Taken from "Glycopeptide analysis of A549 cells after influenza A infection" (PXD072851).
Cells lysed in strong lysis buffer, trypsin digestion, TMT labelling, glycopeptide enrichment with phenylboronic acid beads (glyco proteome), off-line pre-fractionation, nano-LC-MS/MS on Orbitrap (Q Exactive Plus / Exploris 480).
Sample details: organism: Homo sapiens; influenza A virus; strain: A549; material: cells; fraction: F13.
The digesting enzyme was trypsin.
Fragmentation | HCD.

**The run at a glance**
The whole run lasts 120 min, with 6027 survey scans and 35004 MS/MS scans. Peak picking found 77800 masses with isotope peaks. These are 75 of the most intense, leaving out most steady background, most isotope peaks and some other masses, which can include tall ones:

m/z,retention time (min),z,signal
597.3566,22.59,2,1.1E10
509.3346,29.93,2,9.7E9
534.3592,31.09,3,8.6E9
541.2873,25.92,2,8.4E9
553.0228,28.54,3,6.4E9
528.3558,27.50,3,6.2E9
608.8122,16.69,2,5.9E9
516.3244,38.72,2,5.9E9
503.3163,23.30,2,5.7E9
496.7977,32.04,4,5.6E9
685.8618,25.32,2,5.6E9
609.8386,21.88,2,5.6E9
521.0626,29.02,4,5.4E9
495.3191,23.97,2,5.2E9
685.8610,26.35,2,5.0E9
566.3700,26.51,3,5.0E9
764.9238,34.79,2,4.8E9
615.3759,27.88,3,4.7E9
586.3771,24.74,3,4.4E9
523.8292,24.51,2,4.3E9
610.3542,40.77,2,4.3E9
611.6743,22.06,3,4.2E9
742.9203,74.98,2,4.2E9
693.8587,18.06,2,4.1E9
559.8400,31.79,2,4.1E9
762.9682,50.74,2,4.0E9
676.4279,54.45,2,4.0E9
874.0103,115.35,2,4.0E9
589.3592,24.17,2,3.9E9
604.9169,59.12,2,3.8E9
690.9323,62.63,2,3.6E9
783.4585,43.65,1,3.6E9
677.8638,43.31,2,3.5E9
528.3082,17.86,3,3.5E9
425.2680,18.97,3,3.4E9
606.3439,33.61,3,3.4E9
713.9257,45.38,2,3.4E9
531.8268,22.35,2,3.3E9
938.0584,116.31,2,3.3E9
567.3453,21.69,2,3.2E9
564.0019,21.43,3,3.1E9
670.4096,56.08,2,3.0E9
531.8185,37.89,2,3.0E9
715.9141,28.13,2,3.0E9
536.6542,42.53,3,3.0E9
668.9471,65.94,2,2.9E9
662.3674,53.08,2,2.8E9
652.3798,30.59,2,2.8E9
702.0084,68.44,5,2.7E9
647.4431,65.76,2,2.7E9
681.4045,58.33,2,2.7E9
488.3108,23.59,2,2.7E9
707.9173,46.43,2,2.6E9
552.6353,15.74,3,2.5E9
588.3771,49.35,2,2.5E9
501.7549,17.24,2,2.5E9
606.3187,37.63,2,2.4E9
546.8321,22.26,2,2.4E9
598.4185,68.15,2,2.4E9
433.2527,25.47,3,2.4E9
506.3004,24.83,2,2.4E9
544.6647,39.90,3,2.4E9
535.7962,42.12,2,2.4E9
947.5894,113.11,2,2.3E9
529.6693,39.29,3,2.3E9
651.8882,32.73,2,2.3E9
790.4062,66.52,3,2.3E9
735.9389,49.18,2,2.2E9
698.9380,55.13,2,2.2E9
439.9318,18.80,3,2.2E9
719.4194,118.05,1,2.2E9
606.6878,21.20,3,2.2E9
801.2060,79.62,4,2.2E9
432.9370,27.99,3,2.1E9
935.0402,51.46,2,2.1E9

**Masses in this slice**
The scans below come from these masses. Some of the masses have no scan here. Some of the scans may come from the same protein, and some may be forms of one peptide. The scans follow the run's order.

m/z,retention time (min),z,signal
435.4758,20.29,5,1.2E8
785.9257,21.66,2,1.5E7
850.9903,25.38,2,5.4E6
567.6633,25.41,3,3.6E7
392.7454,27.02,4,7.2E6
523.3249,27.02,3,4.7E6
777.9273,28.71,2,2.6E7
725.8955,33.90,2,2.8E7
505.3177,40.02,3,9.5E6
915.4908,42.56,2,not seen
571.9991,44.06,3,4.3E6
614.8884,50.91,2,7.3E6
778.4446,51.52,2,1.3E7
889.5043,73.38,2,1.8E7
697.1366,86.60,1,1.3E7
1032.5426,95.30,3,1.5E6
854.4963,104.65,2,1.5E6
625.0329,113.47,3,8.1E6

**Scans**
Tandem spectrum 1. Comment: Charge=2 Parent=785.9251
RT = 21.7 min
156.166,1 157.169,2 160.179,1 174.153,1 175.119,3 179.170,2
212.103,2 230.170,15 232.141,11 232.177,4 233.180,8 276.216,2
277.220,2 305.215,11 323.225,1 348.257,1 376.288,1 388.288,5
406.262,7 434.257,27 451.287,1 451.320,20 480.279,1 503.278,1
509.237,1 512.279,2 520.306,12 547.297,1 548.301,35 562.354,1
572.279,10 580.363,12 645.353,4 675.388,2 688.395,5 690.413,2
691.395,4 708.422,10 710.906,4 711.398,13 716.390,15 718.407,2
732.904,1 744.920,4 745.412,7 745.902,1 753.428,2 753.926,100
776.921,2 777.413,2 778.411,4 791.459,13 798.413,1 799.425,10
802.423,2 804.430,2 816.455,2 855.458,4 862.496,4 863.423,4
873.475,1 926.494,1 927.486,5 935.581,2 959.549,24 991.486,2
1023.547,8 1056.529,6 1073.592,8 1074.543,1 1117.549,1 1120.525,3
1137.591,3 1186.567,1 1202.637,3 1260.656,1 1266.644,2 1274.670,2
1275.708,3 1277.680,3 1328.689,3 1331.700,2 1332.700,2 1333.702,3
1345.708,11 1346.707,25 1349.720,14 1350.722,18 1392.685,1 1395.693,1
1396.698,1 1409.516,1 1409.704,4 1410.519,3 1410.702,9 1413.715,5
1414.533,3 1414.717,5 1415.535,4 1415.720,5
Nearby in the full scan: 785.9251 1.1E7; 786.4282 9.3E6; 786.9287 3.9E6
Fragment assignments: y1+ at 451.320, y2+ at 580.363, y3+ at 708.422, y4+ at 855.458, y5+ at 926.494, y6+ at 1023.547, y6++ at 512.279, y7+ at 1137.591, b1+ at 434.257, b2+ at 548.301, b3+ at 645.353, b4+ at 716.390, b5+ at 863.423, b6+ at 991.486, b7+ at 1120.525, y2-H2O+ at 562.354, y3-H2O+ at 690.413, y3-NH3+ at 691.395, y4-CH4SO+ at 791.459, y5-CH4SO+ at 862.496, y6-CH4SO+ at 959.549, y6-CH4SO++ at 480.279, y7-CH4SO+ at 1073.592, b5-CH4SO+ at 799.425, b6-CH4SO+ at 927.486, b7-CH4SO+ at 1056.529, a1+ at 406.262, a2+ at 520.306, a4+ at 688.395, precursor-CH4SO++ at 753.926, precursor-H2O++ at 776.921, precursor-NH3++ at 777.413, tag ion at 305.215
Top candidate: (+304.21)-ENPAM(+15.99)QEK(+304.21)
Assignment confidence: confident, 99%
Source protein: C-Jun-amino-terminal kinase-interacting protein 4 (SPAG9, O60271)

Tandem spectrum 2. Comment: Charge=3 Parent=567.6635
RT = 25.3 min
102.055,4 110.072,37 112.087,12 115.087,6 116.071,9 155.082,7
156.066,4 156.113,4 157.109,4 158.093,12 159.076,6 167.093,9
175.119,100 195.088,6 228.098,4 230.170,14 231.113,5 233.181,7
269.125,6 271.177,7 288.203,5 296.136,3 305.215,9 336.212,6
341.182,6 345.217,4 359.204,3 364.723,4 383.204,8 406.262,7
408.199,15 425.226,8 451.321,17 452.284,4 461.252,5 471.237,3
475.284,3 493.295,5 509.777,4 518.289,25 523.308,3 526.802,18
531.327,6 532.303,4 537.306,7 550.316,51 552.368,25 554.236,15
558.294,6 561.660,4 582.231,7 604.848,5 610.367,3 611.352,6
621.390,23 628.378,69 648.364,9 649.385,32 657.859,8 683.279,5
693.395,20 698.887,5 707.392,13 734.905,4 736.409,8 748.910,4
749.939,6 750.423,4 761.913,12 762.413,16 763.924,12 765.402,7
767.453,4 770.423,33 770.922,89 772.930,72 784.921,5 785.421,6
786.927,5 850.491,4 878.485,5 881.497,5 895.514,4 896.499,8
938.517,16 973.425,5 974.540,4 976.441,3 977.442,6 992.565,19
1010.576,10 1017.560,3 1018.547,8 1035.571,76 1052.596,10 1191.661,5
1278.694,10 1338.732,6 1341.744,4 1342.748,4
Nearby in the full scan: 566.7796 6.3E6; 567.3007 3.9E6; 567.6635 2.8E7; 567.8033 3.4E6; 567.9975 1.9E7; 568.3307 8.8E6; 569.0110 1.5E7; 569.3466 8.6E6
Fragment assignments: y1+ at 175.119, y2+ at 288.203, y5+ at 531.327, y6+ at 628.378, y10+ at 1052.596, y10++ at 526.802, y12++ at 604.848, y13++ at 648.364, b1+ at 406.262, b2+ at 493.295, b3+ at 550.316, b4+ at 649.385, b8++ at 537.306, b11++ at 657.859, b12++ at 707.392, y1-H2O+ at 157.109, y1-NH3+ at 158.093, y2-NH3+ at 271.177, y6-H2O+ at 610.367, y6-NH3+ at 611.352, y7-NH3+ at 767.453, y8-NH3+ at 881.497, y9-NH3+ at 938.517, y10-NH3+ at 1035.571, y10-NH3++ at 518.289, y12-NH3+ at 1191.661, y13-NH3+ at 1278.694, b2-H2O+ at 475.284, b3-H2O+ at 532.303, a4+ at 621.390, precursor-H2O+++ at 561.660, int PG at 155.082, int PGN at 269.125, int SGVP at 341.182, int PGNR at 425.226, immonium R-NH3 at 112.087, tag ion at 305.215
Top candidate: (+304.21)-TSGVPGNRPGSVIR
Assignment confidence: confident, 99%
Source protein: C-Jun-amino-terminal kinase-interacting protein 4 (SPAG9, O60271)

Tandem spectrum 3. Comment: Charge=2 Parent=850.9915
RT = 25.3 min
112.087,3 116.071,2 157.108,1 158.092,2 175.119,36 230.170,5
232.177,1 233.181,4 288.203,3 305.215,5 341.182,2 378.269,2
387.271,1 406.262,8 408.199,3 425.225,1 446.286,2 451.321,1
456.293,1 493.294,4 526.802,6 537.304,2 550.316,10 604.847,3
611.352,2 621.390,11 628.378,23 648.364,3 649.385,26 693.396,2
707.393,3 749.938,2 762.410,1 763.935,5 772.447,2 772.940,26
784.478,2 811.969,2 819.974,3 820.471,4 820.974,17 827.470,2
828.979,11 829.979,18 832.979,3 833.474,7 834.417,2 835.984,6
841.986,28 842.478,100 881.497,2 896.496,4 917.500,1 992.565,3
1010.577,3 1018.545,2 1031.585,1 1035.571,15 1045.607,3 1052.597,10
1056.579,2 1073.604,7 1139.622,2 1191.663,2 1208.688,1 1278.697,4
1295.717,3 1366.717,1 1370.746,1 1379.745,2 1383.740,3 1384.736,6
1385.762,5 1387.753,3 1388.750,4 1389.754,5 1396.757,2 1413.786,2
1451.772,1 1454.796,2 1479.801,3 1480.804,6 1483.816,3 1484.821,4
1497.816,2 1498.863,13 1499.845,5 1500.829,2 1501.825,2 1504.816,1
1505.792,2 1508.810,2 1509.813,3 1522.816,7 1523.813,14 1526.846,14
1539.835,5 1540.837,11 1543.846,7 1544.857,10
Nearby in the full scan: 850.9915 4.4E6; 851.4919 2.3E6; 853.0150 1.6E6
The same neutral mass as scan 2, in a different charge state and at about the same time. Shared peaks include scan 2's b12++, y1+, y2+, y6+, y10+, y10++, y12++ and y13++.
Fragment assignments: y1+ at 175.119, y2+ at 288.203, y3+ at 387.271, y6+ at 628.378, y7+ at 784.478, y10+ at 1052.597, y10++ at 526.802, y12+ at 1208.688, y12++ at 604.847, y13+ at 1295.717, y13++ at 648.364, b1+ at 406.262, b2+ at 493.294, b3+ at 550.316, b4+ at 649.385, b7+ at 917.500, b8+ at 1073.604, b8++ at 537.304, b12+ at 1413.786, b12++ at 707.393, b13++ at 763.935, y1-H2O+ at 157.108, y1-NH3+ at 158.092, y4-H2O+ at 456.293, y6-NH3+ at 611.352, y8-NH3+ at 881.497, y10-NH3+ at 1035.571, y12-NH3+ at 1191.663, y13-NH3+ at 1278.697, b8-NH3+ at 1056.579, b12-NH3+ at 1396.757, a1+ at 378.269, a4+ at 621.390, a8+ at 1045.607, precursor-H2O++ at 841.986, precursor-NH3++ at 842.478, int SGVP at 341.182, int PGNR at 425.225, immonium R-NH3 at 112.087, tag ion at 305.215
Top candidate: (+304.21)-TSGVPGNRPGSVIR
Assignment confidence: confident, 99%
Source protein: C-Jun-amino-terminal kinase-interacting protein 4 (SPAG9, O60271)

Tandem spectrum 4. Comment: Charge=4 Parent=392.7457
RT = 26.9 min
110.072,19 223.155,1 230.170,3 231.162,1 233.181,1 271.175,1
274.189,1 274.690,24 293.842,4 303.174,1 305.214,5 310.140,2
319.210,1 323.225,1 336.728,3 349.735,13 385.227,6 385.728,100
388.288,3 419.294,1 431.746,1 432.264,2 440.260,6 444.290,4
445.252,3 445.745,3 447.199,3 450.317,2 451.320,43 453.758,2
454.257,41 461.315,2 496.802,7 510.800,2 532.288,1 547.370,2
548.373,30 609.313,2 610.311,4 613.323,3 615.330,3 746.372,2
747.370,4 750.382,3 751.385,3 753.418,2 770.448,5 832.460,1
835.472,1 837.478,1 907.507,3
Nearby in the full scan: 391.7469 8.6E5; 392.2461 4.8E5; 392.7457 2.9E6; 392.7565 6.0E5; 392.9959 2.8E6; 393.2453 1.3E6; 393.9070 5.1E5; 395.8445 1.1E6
Fragment assignments: y1+ at 451.320, y2+ at 548.373, y2++ at 274.690, b1+ at 461.315, b1++ at 231.162, b4+ at 770.448, b4++ at 385.728, b5+ at 907.507, b5++ at 454.257, b5+++ at 303.174, b6++ at 510.800, b2-NH3++ at 271.175, b3-H2O++ at 319.210, b4-NH3+ at 753.418, b5-H2O++ at 445.252, b5-NH3++ at 445.745, int PPD at 310.140, int PPDH at 447.199, immonium H at 110.072, tag ion at 305.214
Top candidate: (+304.21)-RPPDHIPK(+304.21)
Assignment confidence: confident, 98%
Source protein: Afadin (AFDN, P55196)

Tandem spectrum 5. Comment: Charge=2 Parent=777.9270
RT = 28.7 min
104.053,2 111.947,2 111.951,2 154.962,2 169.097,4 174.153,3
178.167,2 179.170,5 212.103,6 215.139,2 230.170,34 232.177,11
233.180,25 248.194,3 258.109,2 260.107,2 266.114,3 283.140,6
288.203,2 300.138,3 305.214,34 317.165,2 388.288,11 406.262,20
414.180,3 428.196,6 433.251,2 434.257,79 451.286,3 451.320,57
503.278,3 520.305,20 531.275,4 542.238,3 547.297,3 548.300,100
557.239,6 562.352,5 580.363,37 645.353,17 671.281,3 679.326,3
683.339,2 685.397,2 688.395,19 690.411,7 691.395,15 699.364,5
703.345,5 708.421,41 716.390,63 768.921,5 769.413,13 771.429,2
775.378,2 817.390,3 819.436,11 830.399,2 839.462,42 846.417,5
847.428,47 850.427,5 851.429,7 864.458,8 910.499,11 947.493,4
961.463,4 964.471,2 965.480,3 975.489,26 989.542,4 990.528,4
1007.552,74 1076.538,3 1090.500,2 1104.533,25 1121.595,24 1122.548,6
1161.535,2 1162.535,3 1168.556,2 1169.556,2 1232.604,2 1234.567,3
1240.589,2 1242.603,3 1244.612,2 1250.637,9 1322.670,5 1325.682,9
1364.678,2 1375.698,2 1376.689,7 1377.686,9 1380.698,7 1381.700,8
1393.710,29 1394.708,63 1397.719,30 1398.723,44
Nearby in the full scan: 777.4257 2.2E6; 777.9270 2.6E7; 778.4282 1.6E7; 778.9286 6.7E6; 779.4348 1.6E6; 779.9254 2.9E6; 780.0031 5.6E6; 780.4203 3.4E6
Relative to scan 1, this peptide measures about 16.00 Da lighter. The peaks in common include that scan's b1+, b2+, b3+, b4+, y1+, y2+ and y3+. Moved by the same mass: that scan's b5+ to 847.428, b6+ to 975.489, b7+ to 1104.533, y4+ to 839.462, y5+ to 910.499.
Fragment assignments: y1+ at 451.320, y2+ at 580.363, y3+ at 708.421, y4+ at 839.462, y5+ at 910.499, y6+ at 1007.552, y7+ at 1121.595, b1+ at 434.257, b2+ at 548.300, b3+ at 645.353, b4+ at 716.390, b5+ at 847.428, b6+ at 975.489, b7+ at 1104.533, y2-H2O+ at 562.352, y3-H2O+ at 690.411, y3-NH3+ at 691.395, y6-H2O+ at 989.542, y6-NH3+ at 990.528, b2-NH3+ at 531.275, b4-NH3+ at 699.364, b5-NH3+ at 830.399, a1+ at 406.262, a2+ at 520.305, a4+ at 688.395, a5+ at 819.436, a6+ at 947.493, a7+ at 1076.538, precursor-H2O++ at 768.921, precursor-NH3++ at 769.413, int PA at 169.097, int NP at 212.103, int QE at 258.109, int MQ at 260.107, int NPA at 283.140, int PAM at 300.138, int NPAM at 414.180, int PAMQ at 428.196, int PAMQE at 557.239, immonium M at 104.053, tag ion at 305.214
Top candidate: (+304.21)-ENPAMQEK(+304.21)
Assignment confidence: confident, 99%
Source protein: C-Jun-amino-terminal kinase-interacting protein 4 (SPAG9, O60271)

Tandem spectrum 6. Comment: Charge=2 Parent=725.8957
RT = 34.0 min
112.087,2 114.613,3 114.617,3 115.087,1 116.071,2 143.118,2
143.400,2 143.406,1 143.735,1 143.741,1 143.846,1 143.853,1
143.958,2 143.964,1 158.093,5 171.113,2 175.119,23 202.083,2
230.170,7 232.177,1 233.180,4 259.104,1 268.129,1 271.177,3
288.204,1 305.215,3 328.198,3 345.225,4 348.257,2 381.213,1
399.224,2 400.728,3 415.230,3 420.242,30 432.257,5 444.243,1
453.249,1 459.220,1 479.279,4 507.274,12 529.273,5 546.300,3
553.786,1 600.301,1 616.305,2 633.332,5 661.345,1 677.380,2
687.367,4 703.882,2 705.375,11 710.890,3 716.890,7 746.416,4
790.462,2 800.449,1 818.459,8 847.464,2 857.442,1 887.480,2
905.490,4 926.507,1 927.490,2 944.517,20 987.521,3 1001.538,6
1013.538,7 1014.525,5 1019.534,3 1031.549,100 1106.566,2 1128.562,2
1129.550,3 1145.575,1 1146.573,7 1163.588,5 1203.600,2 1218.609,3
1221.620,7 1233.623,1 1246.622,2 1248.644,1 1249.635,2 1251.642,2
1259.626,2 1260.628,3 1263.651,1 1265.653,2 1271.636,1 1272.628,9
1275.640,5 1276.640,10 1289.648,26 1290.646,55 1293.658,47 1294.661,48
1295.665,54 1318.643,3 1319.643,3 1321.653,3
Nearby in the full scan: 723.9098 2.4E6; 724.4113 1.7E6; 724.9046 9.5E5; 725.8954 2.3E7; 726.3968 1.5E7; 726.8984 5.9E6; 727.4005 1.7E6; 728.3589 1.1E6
Fragment assignments: y1+ at 175.119, y2+ at 288.204, y3+ at 345.225, y4+ at 432.257, y5+ at 546.300, y6+ at 633.332, y7+ at 746.416, y8+ at 847.464, y9+ at 944.517, y10+ at 1031.549, b1+ at 420.242, b2+ at 507.274, b4+ at 705.375, b5+ at 818.459, b6+ at 905.490, b7+ at 1019.534, b8+ at 1106.566, b9+ at 1163.588, y1-NH3+ at 158.093, y2-NH3+ at 271.177, y3-NH3+ at 328.198, y4-NH3+ at 415.230, y5-NH3+ at 529.273, y6-NH3+ at 616.305, y9-H2O+ at 926.507, y9-NH3+ at 927.490, y10-H2O+ at 1013.538, y10-NH3+ at 1014.525, b4-H2O+ at 687.367, b5-H2O+ at 800.449, b6-H2O+ at 887.480, b9-H2O+ at 1145.575, a2+ at 479.279, a4+ at 677.380, a5+ at 790.462, precursor-H2O++ at 716.890, int GI-CO at 143.118, int GI at 171.113, int SN at 202.083, int NSG at 259.104, int SPTL at 399.224, int PTLSNS at 600.301, immonium R-NH3 at 112.087, tag ion at 305.215
Top candidate: (+304.21)-DSPTLSNSGIR
Assignment confidence: confident, 99%
Source protein: Endoplasmic reticulum transmembrane helix translocase (ATP13A1, Q9HD20)

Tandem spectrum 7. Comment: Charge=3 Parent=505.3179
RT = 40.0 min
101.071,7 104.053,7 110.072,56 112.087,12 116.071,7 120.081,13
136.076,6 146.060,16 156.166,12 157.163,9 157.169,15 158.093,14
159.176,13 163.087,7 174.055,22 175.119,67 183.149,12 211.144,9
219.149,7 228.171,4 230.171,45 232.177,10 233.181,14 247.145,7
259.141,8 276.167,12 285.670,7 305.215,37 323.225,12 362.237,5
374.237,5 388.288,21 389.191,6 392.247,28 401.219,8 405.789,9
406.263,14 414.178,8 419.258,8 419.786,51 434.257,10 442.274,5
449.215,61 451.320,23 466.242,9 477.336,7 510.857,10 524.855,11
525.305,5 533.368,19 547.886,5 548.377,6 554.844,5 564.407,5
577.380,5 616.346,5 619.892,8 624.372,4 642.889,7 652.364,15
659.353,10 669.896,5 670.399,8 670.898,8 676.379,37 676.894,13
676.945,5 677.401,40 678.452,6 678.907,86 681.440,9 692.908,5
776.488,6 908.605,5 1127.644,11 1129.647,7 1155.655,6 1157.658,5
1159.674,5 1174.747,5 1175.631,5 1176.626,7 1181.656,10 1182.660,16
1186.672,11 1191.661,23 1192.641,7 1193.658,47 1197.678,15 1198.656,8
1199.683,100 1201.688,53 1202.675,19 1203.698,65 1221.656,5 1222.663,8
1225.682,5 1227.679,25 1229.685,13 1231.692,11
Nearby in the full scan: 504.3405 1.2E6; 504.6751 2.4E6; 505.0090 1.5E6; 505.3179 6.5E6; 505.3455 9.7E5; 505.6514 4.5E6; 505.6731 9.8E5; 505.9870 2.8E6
Fragment assignments: y1+ at 175.119, y2+ at 276.167, y3+ at 466.242, y5+ at 676.379, y6++ at 554.844, b1+ at 406.263, b2++ at 419.786, b4++ at 524.855, b5++ at 619.892, y1-NH3+ at 158.093, y2-NH3+ at 259.141, y3-NH3+ at 449.215, y5-NH3+ at 659.353, immonium R-NH3 at 112.087, tag ion at 305.215
Top candidate: (+304.21)-TK(+304.21)PIW(+3.99)TR
Assignment confidence: probable, 90%
Source protein: Heat shock protein HSP 90-beta (HSP90AB1, P08238) (or a close relative)

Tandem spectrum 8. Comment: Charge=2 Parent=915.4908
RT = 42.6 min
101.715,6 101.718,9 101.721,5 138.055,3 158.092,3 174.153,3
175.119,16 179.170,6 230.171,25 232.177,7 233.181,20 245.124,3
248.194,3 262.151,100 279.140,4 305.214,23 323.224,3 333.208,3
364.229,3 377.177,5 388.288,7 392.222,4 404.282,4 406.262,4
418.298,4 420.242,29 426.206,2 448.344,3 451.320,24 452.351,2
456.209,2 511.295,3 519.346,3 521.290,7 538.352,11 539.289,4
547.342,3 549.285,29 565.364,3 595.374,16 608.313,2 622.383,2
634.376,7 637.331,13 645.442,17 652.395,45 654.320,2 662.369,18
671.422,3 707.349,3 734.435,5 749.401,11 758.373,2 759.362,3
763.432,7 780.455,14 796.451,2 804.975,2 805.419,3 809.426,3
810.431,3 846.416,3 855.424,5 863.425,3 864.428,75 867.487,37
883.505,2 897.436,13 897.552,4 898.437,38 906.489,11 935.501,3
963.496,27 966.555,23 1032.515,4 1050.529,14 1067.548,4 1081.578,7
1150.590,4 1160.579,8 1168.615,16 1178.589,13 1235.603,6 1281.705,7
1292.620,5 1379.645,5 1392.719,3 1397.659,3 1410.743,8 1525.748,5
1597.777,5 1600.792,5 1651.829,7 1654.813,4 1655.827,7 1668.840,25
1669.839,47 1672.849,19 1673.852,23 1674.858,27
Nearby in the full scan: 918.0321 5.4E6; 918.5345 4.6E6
Fragment assignments: y1+ at 451.320, y2+ at 538.352, y3+ at 595.374, y4+ at 652.395, y5+ at 780.455, y6+ at 867.487, y7+ at 966.555, y8+ at 1081.578, y9+ at 1168.615, y10+ at 1281.705, y11+ at 1410.743, b1+ at 420.242, b2+ at 549.285, b3+ at 662.369, b4+ at 749.401, b5+ at 864.428, b6+ at 963.496, b7+ at 1050.529, b8+ at 1178.589, b9+ at 1235.603, b10+ at 1292.620, y5-NH3+ at 763.432, y11-H2O+ at 1392.719, b5-H2O+ at 846.416, b7-H2O+ at 1032.515, b8-H2O+ at 1160.579, a2+ at 521.290, a3+ at 634.376, a6+ at 935.501, a8+ at 1150.590, precursor-H2O++ at 906.489, tag ion at 305.214
Top candidate: (+304.21)-DELSDVSQGGSK(+304.21)
Assignment confidence: confident, 99%
Source protein: C-Jun-amino-terminal kinase-interacting protein 4 (SPAG9, O60271)

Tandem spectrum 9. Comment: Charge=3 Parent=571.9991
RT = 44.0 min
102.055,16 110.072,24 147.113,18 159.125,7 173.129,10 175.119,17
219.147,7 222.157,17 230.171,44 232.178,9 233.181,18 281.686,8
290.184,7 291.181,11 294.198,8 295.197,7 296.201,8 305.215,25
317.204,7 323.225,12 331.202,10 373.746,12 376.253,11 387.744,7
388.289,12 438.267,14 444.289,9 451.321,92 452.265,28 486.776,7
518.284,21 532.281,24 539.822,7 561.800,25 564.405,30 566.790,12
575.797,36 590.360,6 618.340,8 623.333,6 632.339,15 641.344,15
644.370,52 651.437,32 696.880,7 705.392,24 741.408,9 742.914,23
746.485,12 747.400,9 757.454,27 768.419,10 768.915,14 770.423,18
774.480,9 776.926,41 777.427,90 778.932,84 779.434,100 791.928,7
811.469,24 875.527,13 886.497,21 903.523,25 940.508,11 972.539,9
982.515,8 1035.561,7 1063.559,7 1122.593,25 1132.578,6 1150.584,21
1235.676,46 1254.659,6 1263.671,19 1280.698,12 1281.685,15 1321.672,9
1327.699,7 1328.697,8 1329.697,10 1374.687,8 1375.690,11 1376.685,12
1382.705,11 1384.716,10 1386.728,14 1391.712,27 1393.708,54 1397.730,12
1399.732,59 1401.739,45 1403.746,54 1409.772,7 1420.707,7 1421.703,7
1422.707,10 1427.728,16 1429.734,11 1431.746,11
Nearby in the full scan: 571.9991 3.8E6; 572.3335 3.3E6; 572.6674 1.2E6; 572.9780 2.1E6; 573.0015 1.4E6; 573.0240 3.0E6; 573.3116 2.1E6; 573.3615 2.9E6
Fragment assignments: y1+ at 451.321, y2+ at 564.405, y3+ at 651.437, y4+ at 811.469, y5+ at 940.508, b2+ at 590.360, b3++ at 331.202, b4+ at 774.480, b4++ at 387.744, b5+ at 903.523, b5++ at 452.265, b6+ at 1063.559, b6++ at 532.281, b7+ at 1150.584, b7++ at 575.797, b8+ at 1263.671, b8++ at 632.339, y8-H2O++ at 618.340, b3-NH3+ at 644.370, b4-NH3+ at 757.454, b5-NH3+ at 886.497, b7-H2O+ at 1132.578, b7-H2O++ at 566.790, b8-H2O++ at 623.333, a4+ at 746.485, a5+ at 875.527, a6+ at 1035.561, a7+ at 1122.593, a8+ at 1235.676, immonium E at 102.055, tag ion at 305.215
Top candidate: (+304.21)-REALEC(+57.02)SLK(+304.21)
Assignment confidence: confident, 99%
Source protein: Endoplasmic reticulum transmembrane helix translocase (ATP13A1, Q9HD20)

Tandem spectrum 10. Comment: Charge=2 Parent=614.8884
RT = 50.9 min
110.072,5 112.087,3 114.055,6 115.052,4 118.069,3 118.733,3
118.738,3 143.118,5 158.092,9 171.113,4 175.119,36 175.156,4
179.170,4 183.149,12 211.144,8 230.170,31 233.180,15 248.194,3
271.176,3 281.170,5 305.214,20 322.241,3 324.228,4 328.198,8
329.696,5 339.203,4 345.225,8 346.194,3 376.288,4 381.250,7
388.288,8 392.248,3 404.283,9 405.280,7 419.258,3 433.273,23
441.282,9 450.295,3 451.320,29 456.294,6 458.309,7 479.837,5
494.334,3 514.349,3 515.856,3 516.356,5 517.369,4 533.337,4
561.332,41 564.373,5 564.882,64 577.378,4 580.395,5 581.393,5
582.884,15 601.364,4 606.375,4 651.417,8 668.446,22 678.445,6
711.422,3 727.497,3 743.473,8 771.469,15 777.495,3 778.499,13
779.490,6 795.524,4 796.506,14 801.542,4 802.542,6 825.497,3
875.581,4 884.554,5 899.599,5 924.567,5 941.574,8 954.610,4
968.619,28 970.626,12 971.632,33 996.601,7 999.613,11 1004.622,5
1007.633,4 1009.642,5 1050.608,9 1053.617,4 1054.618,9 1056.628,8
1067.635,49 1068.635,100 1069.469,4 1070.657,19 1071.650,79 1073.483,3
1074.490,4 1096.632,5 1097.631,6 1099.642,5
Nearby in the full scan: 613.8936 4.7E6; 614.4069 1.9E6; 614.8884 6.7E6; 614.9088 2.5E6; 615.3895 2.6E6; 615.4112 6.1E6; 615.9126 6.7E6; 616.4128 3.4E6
Fragment assignments: y1+ at 175.119, y3+ at 345.225, y4+ at 458.309, y6+ at 668.446, y7+ at 796.506, b1+ at 433.273, b2+ at 561.332, b4+ at 771.469, b5+ at 884.554, b6+ at 941.574, y1-NH3+ at 158.092, y2-NH3+ at 271.176, y3-NH3+ at 328.198, y4-NH3+ at 441.282, y6-NH3+ at 651.417, a1+ at 405.280, a2+ at 533.337, a4+ at 743.473, precursor-NH3++ at 606.375, int PII at 324.228, int QPI at 339.203, int PIIG at 381.250, int PIIGI at 494.334, immonium R-NH3 at 112.087, tag ion at 305.214
Top candidate: (+304.21)-QQPIIGIR
Assignment confidence: confident, 99%
Source protein: E3 ubiquitin-protein ligase MIB1 (MIB1, Q86YT6)

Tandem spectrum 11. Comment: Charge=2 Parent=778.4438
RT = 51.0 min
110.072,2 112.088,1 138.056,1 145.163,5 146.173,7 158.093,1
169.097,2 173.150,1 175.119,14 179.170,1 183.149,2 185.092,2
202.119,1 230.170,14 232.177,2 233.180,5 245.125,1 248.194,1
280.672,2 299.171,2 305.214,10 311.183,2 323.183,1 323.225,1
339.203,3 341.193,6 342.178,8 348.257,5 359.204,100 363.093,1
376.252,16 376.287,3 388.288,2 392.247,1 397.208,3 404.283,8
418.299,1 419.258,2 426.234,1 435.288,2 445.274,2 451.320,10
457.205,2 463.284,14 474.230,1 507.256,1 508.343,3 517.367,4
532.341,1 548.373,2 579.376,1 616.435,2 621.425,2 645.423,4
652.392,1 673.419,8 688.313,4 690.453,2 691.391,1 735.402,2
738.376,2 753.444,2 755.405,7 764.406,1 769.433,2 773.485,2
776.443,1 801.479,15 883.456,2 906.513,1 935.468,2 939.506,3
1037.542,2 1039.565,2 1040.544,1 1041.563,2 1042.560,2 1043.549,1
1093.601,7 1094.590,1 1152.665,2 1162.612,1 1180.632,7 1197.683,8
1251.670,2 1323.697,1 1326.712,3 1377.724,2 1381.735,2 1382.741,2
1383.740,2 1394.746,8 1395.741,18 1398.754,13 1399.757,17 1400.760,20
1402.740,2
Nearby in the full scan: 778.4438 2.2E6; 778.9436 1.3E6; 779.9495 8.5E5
Fragment assignments: y1+ at 175.119, y3+ at 359.204, y4+ at 474.230, y7+ at 755.405, y8+ at 883.456, y10+ at 1093.601, y11+ at 1180.632, b1+ at 376.252, b2+ at 463.284, b4+ at 673.419, b5+ at 801.479, b9+ at 1197.683, y1-NH3+ at 158.093, y2-NH3+ at 245.125, y3-H2O+ at 341.193, y3-NH3+ at 342.178, y4-NH3+ at 457.205, y7-NH3+ at 738.376, y11-H2O+ at 1162.612, b2-H2O+ at 445.274, a1+ at 348.257, a2+ at 435.288, a3+ at 532.341, a4+ at 645.423, a5+ at 773.485, precursor-H2O++ at 769.433, int PA at 169.097, int SP at 185.092, int PIQ at 339.203, int PALD at 397.208, int SPIQ at 426.234, immonium R-NH3 at 112.088, tag ion at 305.214
Top candidate: (+304.21)-ASPIQPALDPSR
Assignment confidence: confident, 99%
Source protein: Sphingosine 1-phosphate receptor 3 (S1PR3, Q99500)

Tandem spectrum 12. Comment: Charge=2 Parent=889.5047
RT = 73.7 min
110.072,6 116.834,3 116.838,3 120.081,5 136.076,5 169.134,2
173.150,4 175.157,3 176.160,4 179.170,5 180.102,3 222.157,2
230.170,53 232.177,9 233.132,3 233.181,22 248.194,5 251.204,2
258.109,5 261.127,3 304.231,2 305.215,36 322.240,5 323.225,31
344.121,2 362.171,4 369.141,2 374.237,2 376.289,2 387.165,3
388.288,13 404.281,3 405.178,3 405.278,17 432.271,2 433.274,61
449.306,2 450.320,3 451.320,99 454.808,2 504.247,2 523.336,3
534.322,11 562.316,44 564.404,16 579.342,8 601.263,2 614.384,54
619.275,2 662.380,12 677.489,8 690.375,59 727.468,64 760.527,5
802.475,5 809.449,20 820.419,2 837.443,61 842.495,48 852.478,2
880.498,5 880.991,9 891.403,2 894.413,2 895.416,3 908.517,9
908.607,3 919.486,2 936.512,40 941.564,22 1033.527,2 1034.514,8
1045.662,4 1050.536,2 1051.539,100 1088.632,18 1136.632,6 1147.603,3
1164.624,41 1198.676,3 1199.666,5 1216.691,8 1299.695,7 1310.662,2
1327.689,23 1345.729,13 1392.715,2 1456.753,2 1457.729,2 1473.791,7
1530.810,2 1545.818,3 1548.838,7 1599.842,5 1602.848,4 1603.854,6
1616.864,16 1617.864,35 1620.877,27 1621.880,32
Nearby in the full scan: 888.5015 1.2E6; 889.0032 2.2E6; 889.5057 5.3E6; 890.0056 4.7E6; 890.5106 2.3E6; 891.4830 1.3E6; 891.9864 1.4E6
Fragment assignments: y1+ at 451.320, y2+ at 614.384, y3+ at 727.468, y4+ at 842.495, y5+ at 941.564, y6+ at 1088.632, y7+ at 1216.691, y8+ at 1345.729, b1+ at 433.274, b2+ at 562.316, b3+ at 690.375, b4+ at 837.443, b5+ at 936.512, b6+ at 1051.539, b7+ at 1164.624, b8+ at 1327.689, y7-H2O+ at 1198.676, y7-NH3+ at 1199.666, b4-NH3+ at 820.419, b5-NH3+ at 919.486, b6-H2O+ at 1033.527, b6-NH3+ at 1034.514, b7-NH3+ at 1147.603, b8-NH3+ at 1310.662, a1+ at 405.278, a2+ at 534.322, a3+ at 662.380, a4+ at 809.449, a5+ at 908.517, a7+ at 1136.632, a8+ at 1299.695, precursor-H2O++ at 880.498, precursor-NH3++ at 880.991, int EQ at 258.109, int FVD at 362.171, int EQF-H2O at 387.165, int EQF at 405.178, int EQFV at 504.247, immonium F at 120.081, immonium Y at 136.076, tag ion at 305.215
Top candidate: (+304.21)-QEQFVDLYK(+304.21)
Assignment confidence: confident, 99%
Source protein: Endoplasmic reticulum transmembrane helix translocase (ATP13A1, Q9HD20)

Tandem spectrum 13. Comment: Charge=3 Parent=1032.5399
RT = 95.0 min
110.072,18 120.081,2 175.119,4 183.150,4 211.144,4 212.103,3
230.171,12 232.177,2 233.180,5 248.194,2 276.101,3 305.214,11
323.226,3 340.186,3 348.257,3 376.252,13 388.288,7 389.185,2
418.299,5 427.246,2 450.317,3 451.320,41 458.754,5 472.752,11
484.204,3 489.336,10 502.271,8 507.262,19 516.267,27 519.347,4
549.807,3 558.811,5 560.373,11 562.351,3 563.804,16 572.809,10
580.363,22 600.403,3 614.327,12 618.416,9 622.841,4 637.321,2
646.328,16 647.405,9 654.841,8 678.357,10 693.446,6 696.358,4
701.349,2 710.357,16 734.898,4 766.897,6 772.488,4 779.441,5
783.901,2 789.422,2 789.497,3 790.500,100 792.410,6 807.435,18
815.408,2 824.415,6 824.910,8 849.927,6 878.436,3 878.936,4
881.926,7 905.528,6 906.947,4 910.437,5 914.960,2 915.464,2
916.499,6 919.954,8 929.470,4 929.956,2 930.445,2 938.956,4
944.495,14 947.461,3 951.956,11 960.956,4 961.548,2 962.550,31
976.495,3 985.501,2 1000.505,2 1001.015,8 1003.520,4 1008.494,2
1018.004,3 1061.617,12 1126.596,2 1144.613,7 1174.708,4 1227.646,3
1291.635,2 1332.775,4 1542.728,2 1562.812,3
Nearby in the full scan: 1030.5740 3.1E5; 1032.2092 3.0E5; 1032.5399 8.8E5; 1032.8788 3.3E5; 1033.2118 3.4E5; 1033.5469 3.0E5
Fragment assignments: y1+ at 451.320, y2+ at 580.363, y3+ at 693.446, y4+ at 790.500, y5+ at 905.528, y6+ at 962.550, y7+ at 1061.617, y8+ at 1174.708, y10+ at 1332.775, y12+ at 1562.812, b1+ at 376.252, b2+ at 489.336, b3+ at 560.373, b4+ at 647.405, b5+ at 807.435, b6+ at 944.495, b6++ at 472.752, b7++ at 516.267, b8+ at 1144.613, b8++ at 572.809, b9++ at 646.328, b10++ at 710.357, b11++ at 766.897, b12++ at 824.415, b13++ at 881.926, b14++ at 910.437, b15++ at 960.956, y2-H2O+ at 562.351, y4-H2O+ at 772.488, b5-H2O+ at 789.422, b7-H2O++ at 507.262, b8-H2O+ at 1126.596, b8-H2O++ at 563.804, b9-CH4SO+ at 1227.646, b9-H2O++ at 637.321, b10-H2O++ at 701.349, b12-H2O++ at 815.408, b15-H2O++ at 951.956, b16-H2O++ at 1008.494, a1+ at 348.257, a5+ at 779.441, a6+ at 916.499, int PL-CO at 183.150, int PL at 211.144, int M(+15.99)Q at 276.101, int PLE at 340.186, int LM(+15.99)Q at 389.185, int LM(+15.99)QL at 502.271, immonium H at 110.072, tag ion at 305.214, b12++ 13C at 824.910
Top candidate: (+304.21)-ALASC(+57.02)HSLM(+15.99)QLDDGTLVGDPLEK(+304.21) isolated at M+1
Assignment confidence: confident, 99%
Source protein: Endoplasmic reticulum transmembrane helix translocase (ATP13A1, Q9HD20)

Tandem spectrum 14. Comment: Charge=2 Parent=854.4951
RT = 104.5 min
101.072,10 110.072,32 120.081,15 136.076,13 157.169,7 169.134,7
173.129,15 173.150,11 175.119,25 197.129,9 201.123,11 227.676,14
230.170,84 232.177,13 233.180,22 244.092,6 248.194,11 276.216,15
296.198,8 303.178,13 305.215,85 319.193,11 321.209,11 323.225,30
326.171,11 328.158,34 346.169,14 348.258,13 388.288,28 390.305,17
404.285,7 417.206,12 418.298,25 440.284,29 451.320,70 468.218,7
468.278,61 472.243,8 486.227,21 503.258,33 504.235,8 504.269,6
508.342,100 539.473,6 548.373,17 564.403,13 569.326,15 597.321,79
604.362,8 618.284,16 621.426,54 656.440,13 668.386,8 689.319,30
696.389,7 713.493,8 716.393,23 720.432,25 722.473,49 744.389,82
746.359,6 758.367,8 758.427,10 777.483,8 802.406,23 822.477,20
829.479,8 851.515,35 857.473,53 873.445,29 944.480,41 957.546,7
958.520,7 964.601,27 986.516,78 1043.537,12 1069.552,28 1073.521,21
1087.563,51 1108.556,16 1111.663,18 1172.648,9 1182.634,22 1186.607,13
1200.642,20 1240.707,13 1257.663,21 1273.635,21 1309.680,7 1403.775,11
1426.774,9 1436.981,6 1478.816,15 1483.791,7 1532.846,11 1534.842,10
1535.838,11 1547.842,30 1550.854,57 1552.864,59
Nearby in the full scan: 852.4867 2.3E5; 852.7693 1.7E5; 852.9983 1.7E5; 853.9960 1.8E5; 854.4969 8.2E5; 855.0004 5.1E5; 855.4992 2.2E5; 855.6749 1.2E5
Fragment assignments: y1+ at 451.320, y2+ at 508.342, y3+ at 621.426, y4+ at 722.473, y5+ at 851.515, y6+ at 964.601, y7+ at 1111.663, y8+ at 1240.707, b1+ at 468.278, b2+ at 597.321, b3+ at 744.389, b4+ at 857.473, b5+ at 986.516, b6+ at 1087.563, b7+ at 1200.642, b8+ at 1257.663, b6-H2O+ at 1069.552, b7-H2O+ at 1182.634, a1+ at 440.284, a2+ at 569.326, a3+ at 716.393, a4+ at 829.479, a5+ at 958.520, a7+ at 1172.648, immonium F at 120.081, immonium Y at 136.076, tag ion at 305.215
Top candidate: (+304.21)-YEFLETLGK(+304.21)
Assignment confidence: confident, 99%
Source protein: NUAK family SNF1-like kinase 2 (NUAK2, Q9H093)

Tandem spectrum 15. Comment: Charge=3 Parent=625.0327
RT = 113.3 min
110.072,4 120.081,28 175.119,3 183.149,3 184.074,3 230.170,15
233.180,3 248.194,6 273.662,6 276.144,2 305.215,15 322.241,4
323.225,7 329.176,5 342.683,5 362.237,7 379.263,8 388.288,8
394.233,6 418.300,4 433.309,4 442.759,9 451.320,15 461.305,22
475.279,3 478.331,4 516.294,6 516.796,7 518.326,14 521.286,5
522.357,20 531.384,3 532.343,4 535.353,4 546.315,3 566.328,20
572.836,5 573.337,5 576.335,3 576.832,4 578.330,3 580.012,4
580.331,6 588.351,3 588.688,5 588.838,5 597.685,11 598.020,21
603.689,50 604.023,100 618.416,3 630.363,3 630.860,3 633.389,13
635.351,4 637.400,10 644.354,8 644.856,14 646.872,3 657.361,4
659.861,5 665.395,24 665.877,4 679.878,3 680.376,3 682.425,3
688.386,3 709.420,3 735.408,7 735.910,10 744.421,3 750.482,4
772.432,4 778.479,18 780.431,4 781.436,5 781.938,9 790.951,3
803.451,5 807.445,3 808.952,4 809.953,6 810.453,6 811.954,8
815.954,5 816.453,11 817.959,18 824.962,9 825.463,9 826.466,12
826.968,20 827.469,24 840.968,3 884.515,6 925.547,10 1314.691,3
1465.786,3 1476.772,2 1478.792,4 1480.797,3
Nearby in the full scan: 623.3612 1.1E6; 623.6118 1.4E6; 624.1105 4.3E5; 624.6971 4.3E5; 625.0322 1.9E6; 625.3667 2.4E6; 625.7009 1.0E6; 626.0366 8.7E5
Fragment assignments: nothing assigned
Top candidate: no peptide assigned

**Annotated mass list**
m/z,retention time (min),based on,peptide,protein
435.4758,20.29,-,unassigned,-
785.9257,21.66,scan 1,(+304.21)-ENPAM(+15.99)QEK(+304.21),SPAG9
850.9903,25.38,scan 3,(+304.21)-TSGVPGNRPGSVIR,SPAG9
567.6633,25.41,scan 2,(+304.21)-TSGVPGNRPGSVIR,SPAG9
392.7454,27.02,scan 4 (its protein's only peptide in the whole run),(+304.21)-RPPDHIPK(+304.21),AFDN (rests on one peptide)
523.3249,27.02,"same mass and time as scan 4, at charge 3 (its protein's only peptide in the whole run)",(+304.21)-RPPDHIPK(+304.21),AFDN (rests on one peptide)
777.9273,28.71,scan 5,(+304.21)-ENPAMQEK(+304.21),SPAG9
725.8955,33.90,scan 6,(+304.21)-DSPTLSNSGIR,ATP13A1
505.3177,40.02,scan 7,(+304.21)-TK(+304.21)PIW(+3.99)TR,HSP90AB1 (or a close relative)
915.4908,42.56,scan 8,(+304.21)-DELSDVSQGGSK(+304.21),SPAG9
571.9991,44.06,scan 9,(+304.21)-REALEC(+57.02)SLK(+304.21),ATP13A1
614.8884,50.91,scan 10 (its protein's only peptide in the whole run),(+304.21)-QQPIIGIR,MIB1 (rests on one peptide)
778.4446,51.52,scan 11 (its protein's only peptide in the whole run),(+304.21)-ASPIQPALDPSR,S1PR3 (rests on one peptide)
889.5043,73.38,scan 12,(+304.21)-QEQFVDLYK(+304.21),ATP13A1
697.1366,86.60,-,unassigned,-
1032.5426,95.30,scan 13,(+304.21)-ALASC(+57.02)HSLM(+15.99)QLDDGTLVGDPLEK(+304.21) isolated at M+1,ATP13A1
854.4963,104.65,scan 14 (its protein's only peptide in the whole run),(+304.21)-YEFLETLGK(+304.21),NUAK2 (rests on one peptide)
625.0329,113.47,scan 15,unassigned,-

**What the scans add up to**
- Scans 1, 2, 3, 5 and 8: 3 peptides of C-Jun-amino-terminal kinase-interacting protein 4 (SPAG9, O60271). These scans cover residues 262-273, 540-547 and 1178-1191 of its 1321 residues.
- Scans 6, 9, 12 and 13: 4 peptides of Endoplasmic reticulum transmembrane helix translocase (ATP13A1, Q9HD20). These scans cover residues 570-592, 706-714, 898-908 and 1084-1092 of its 1204 residues.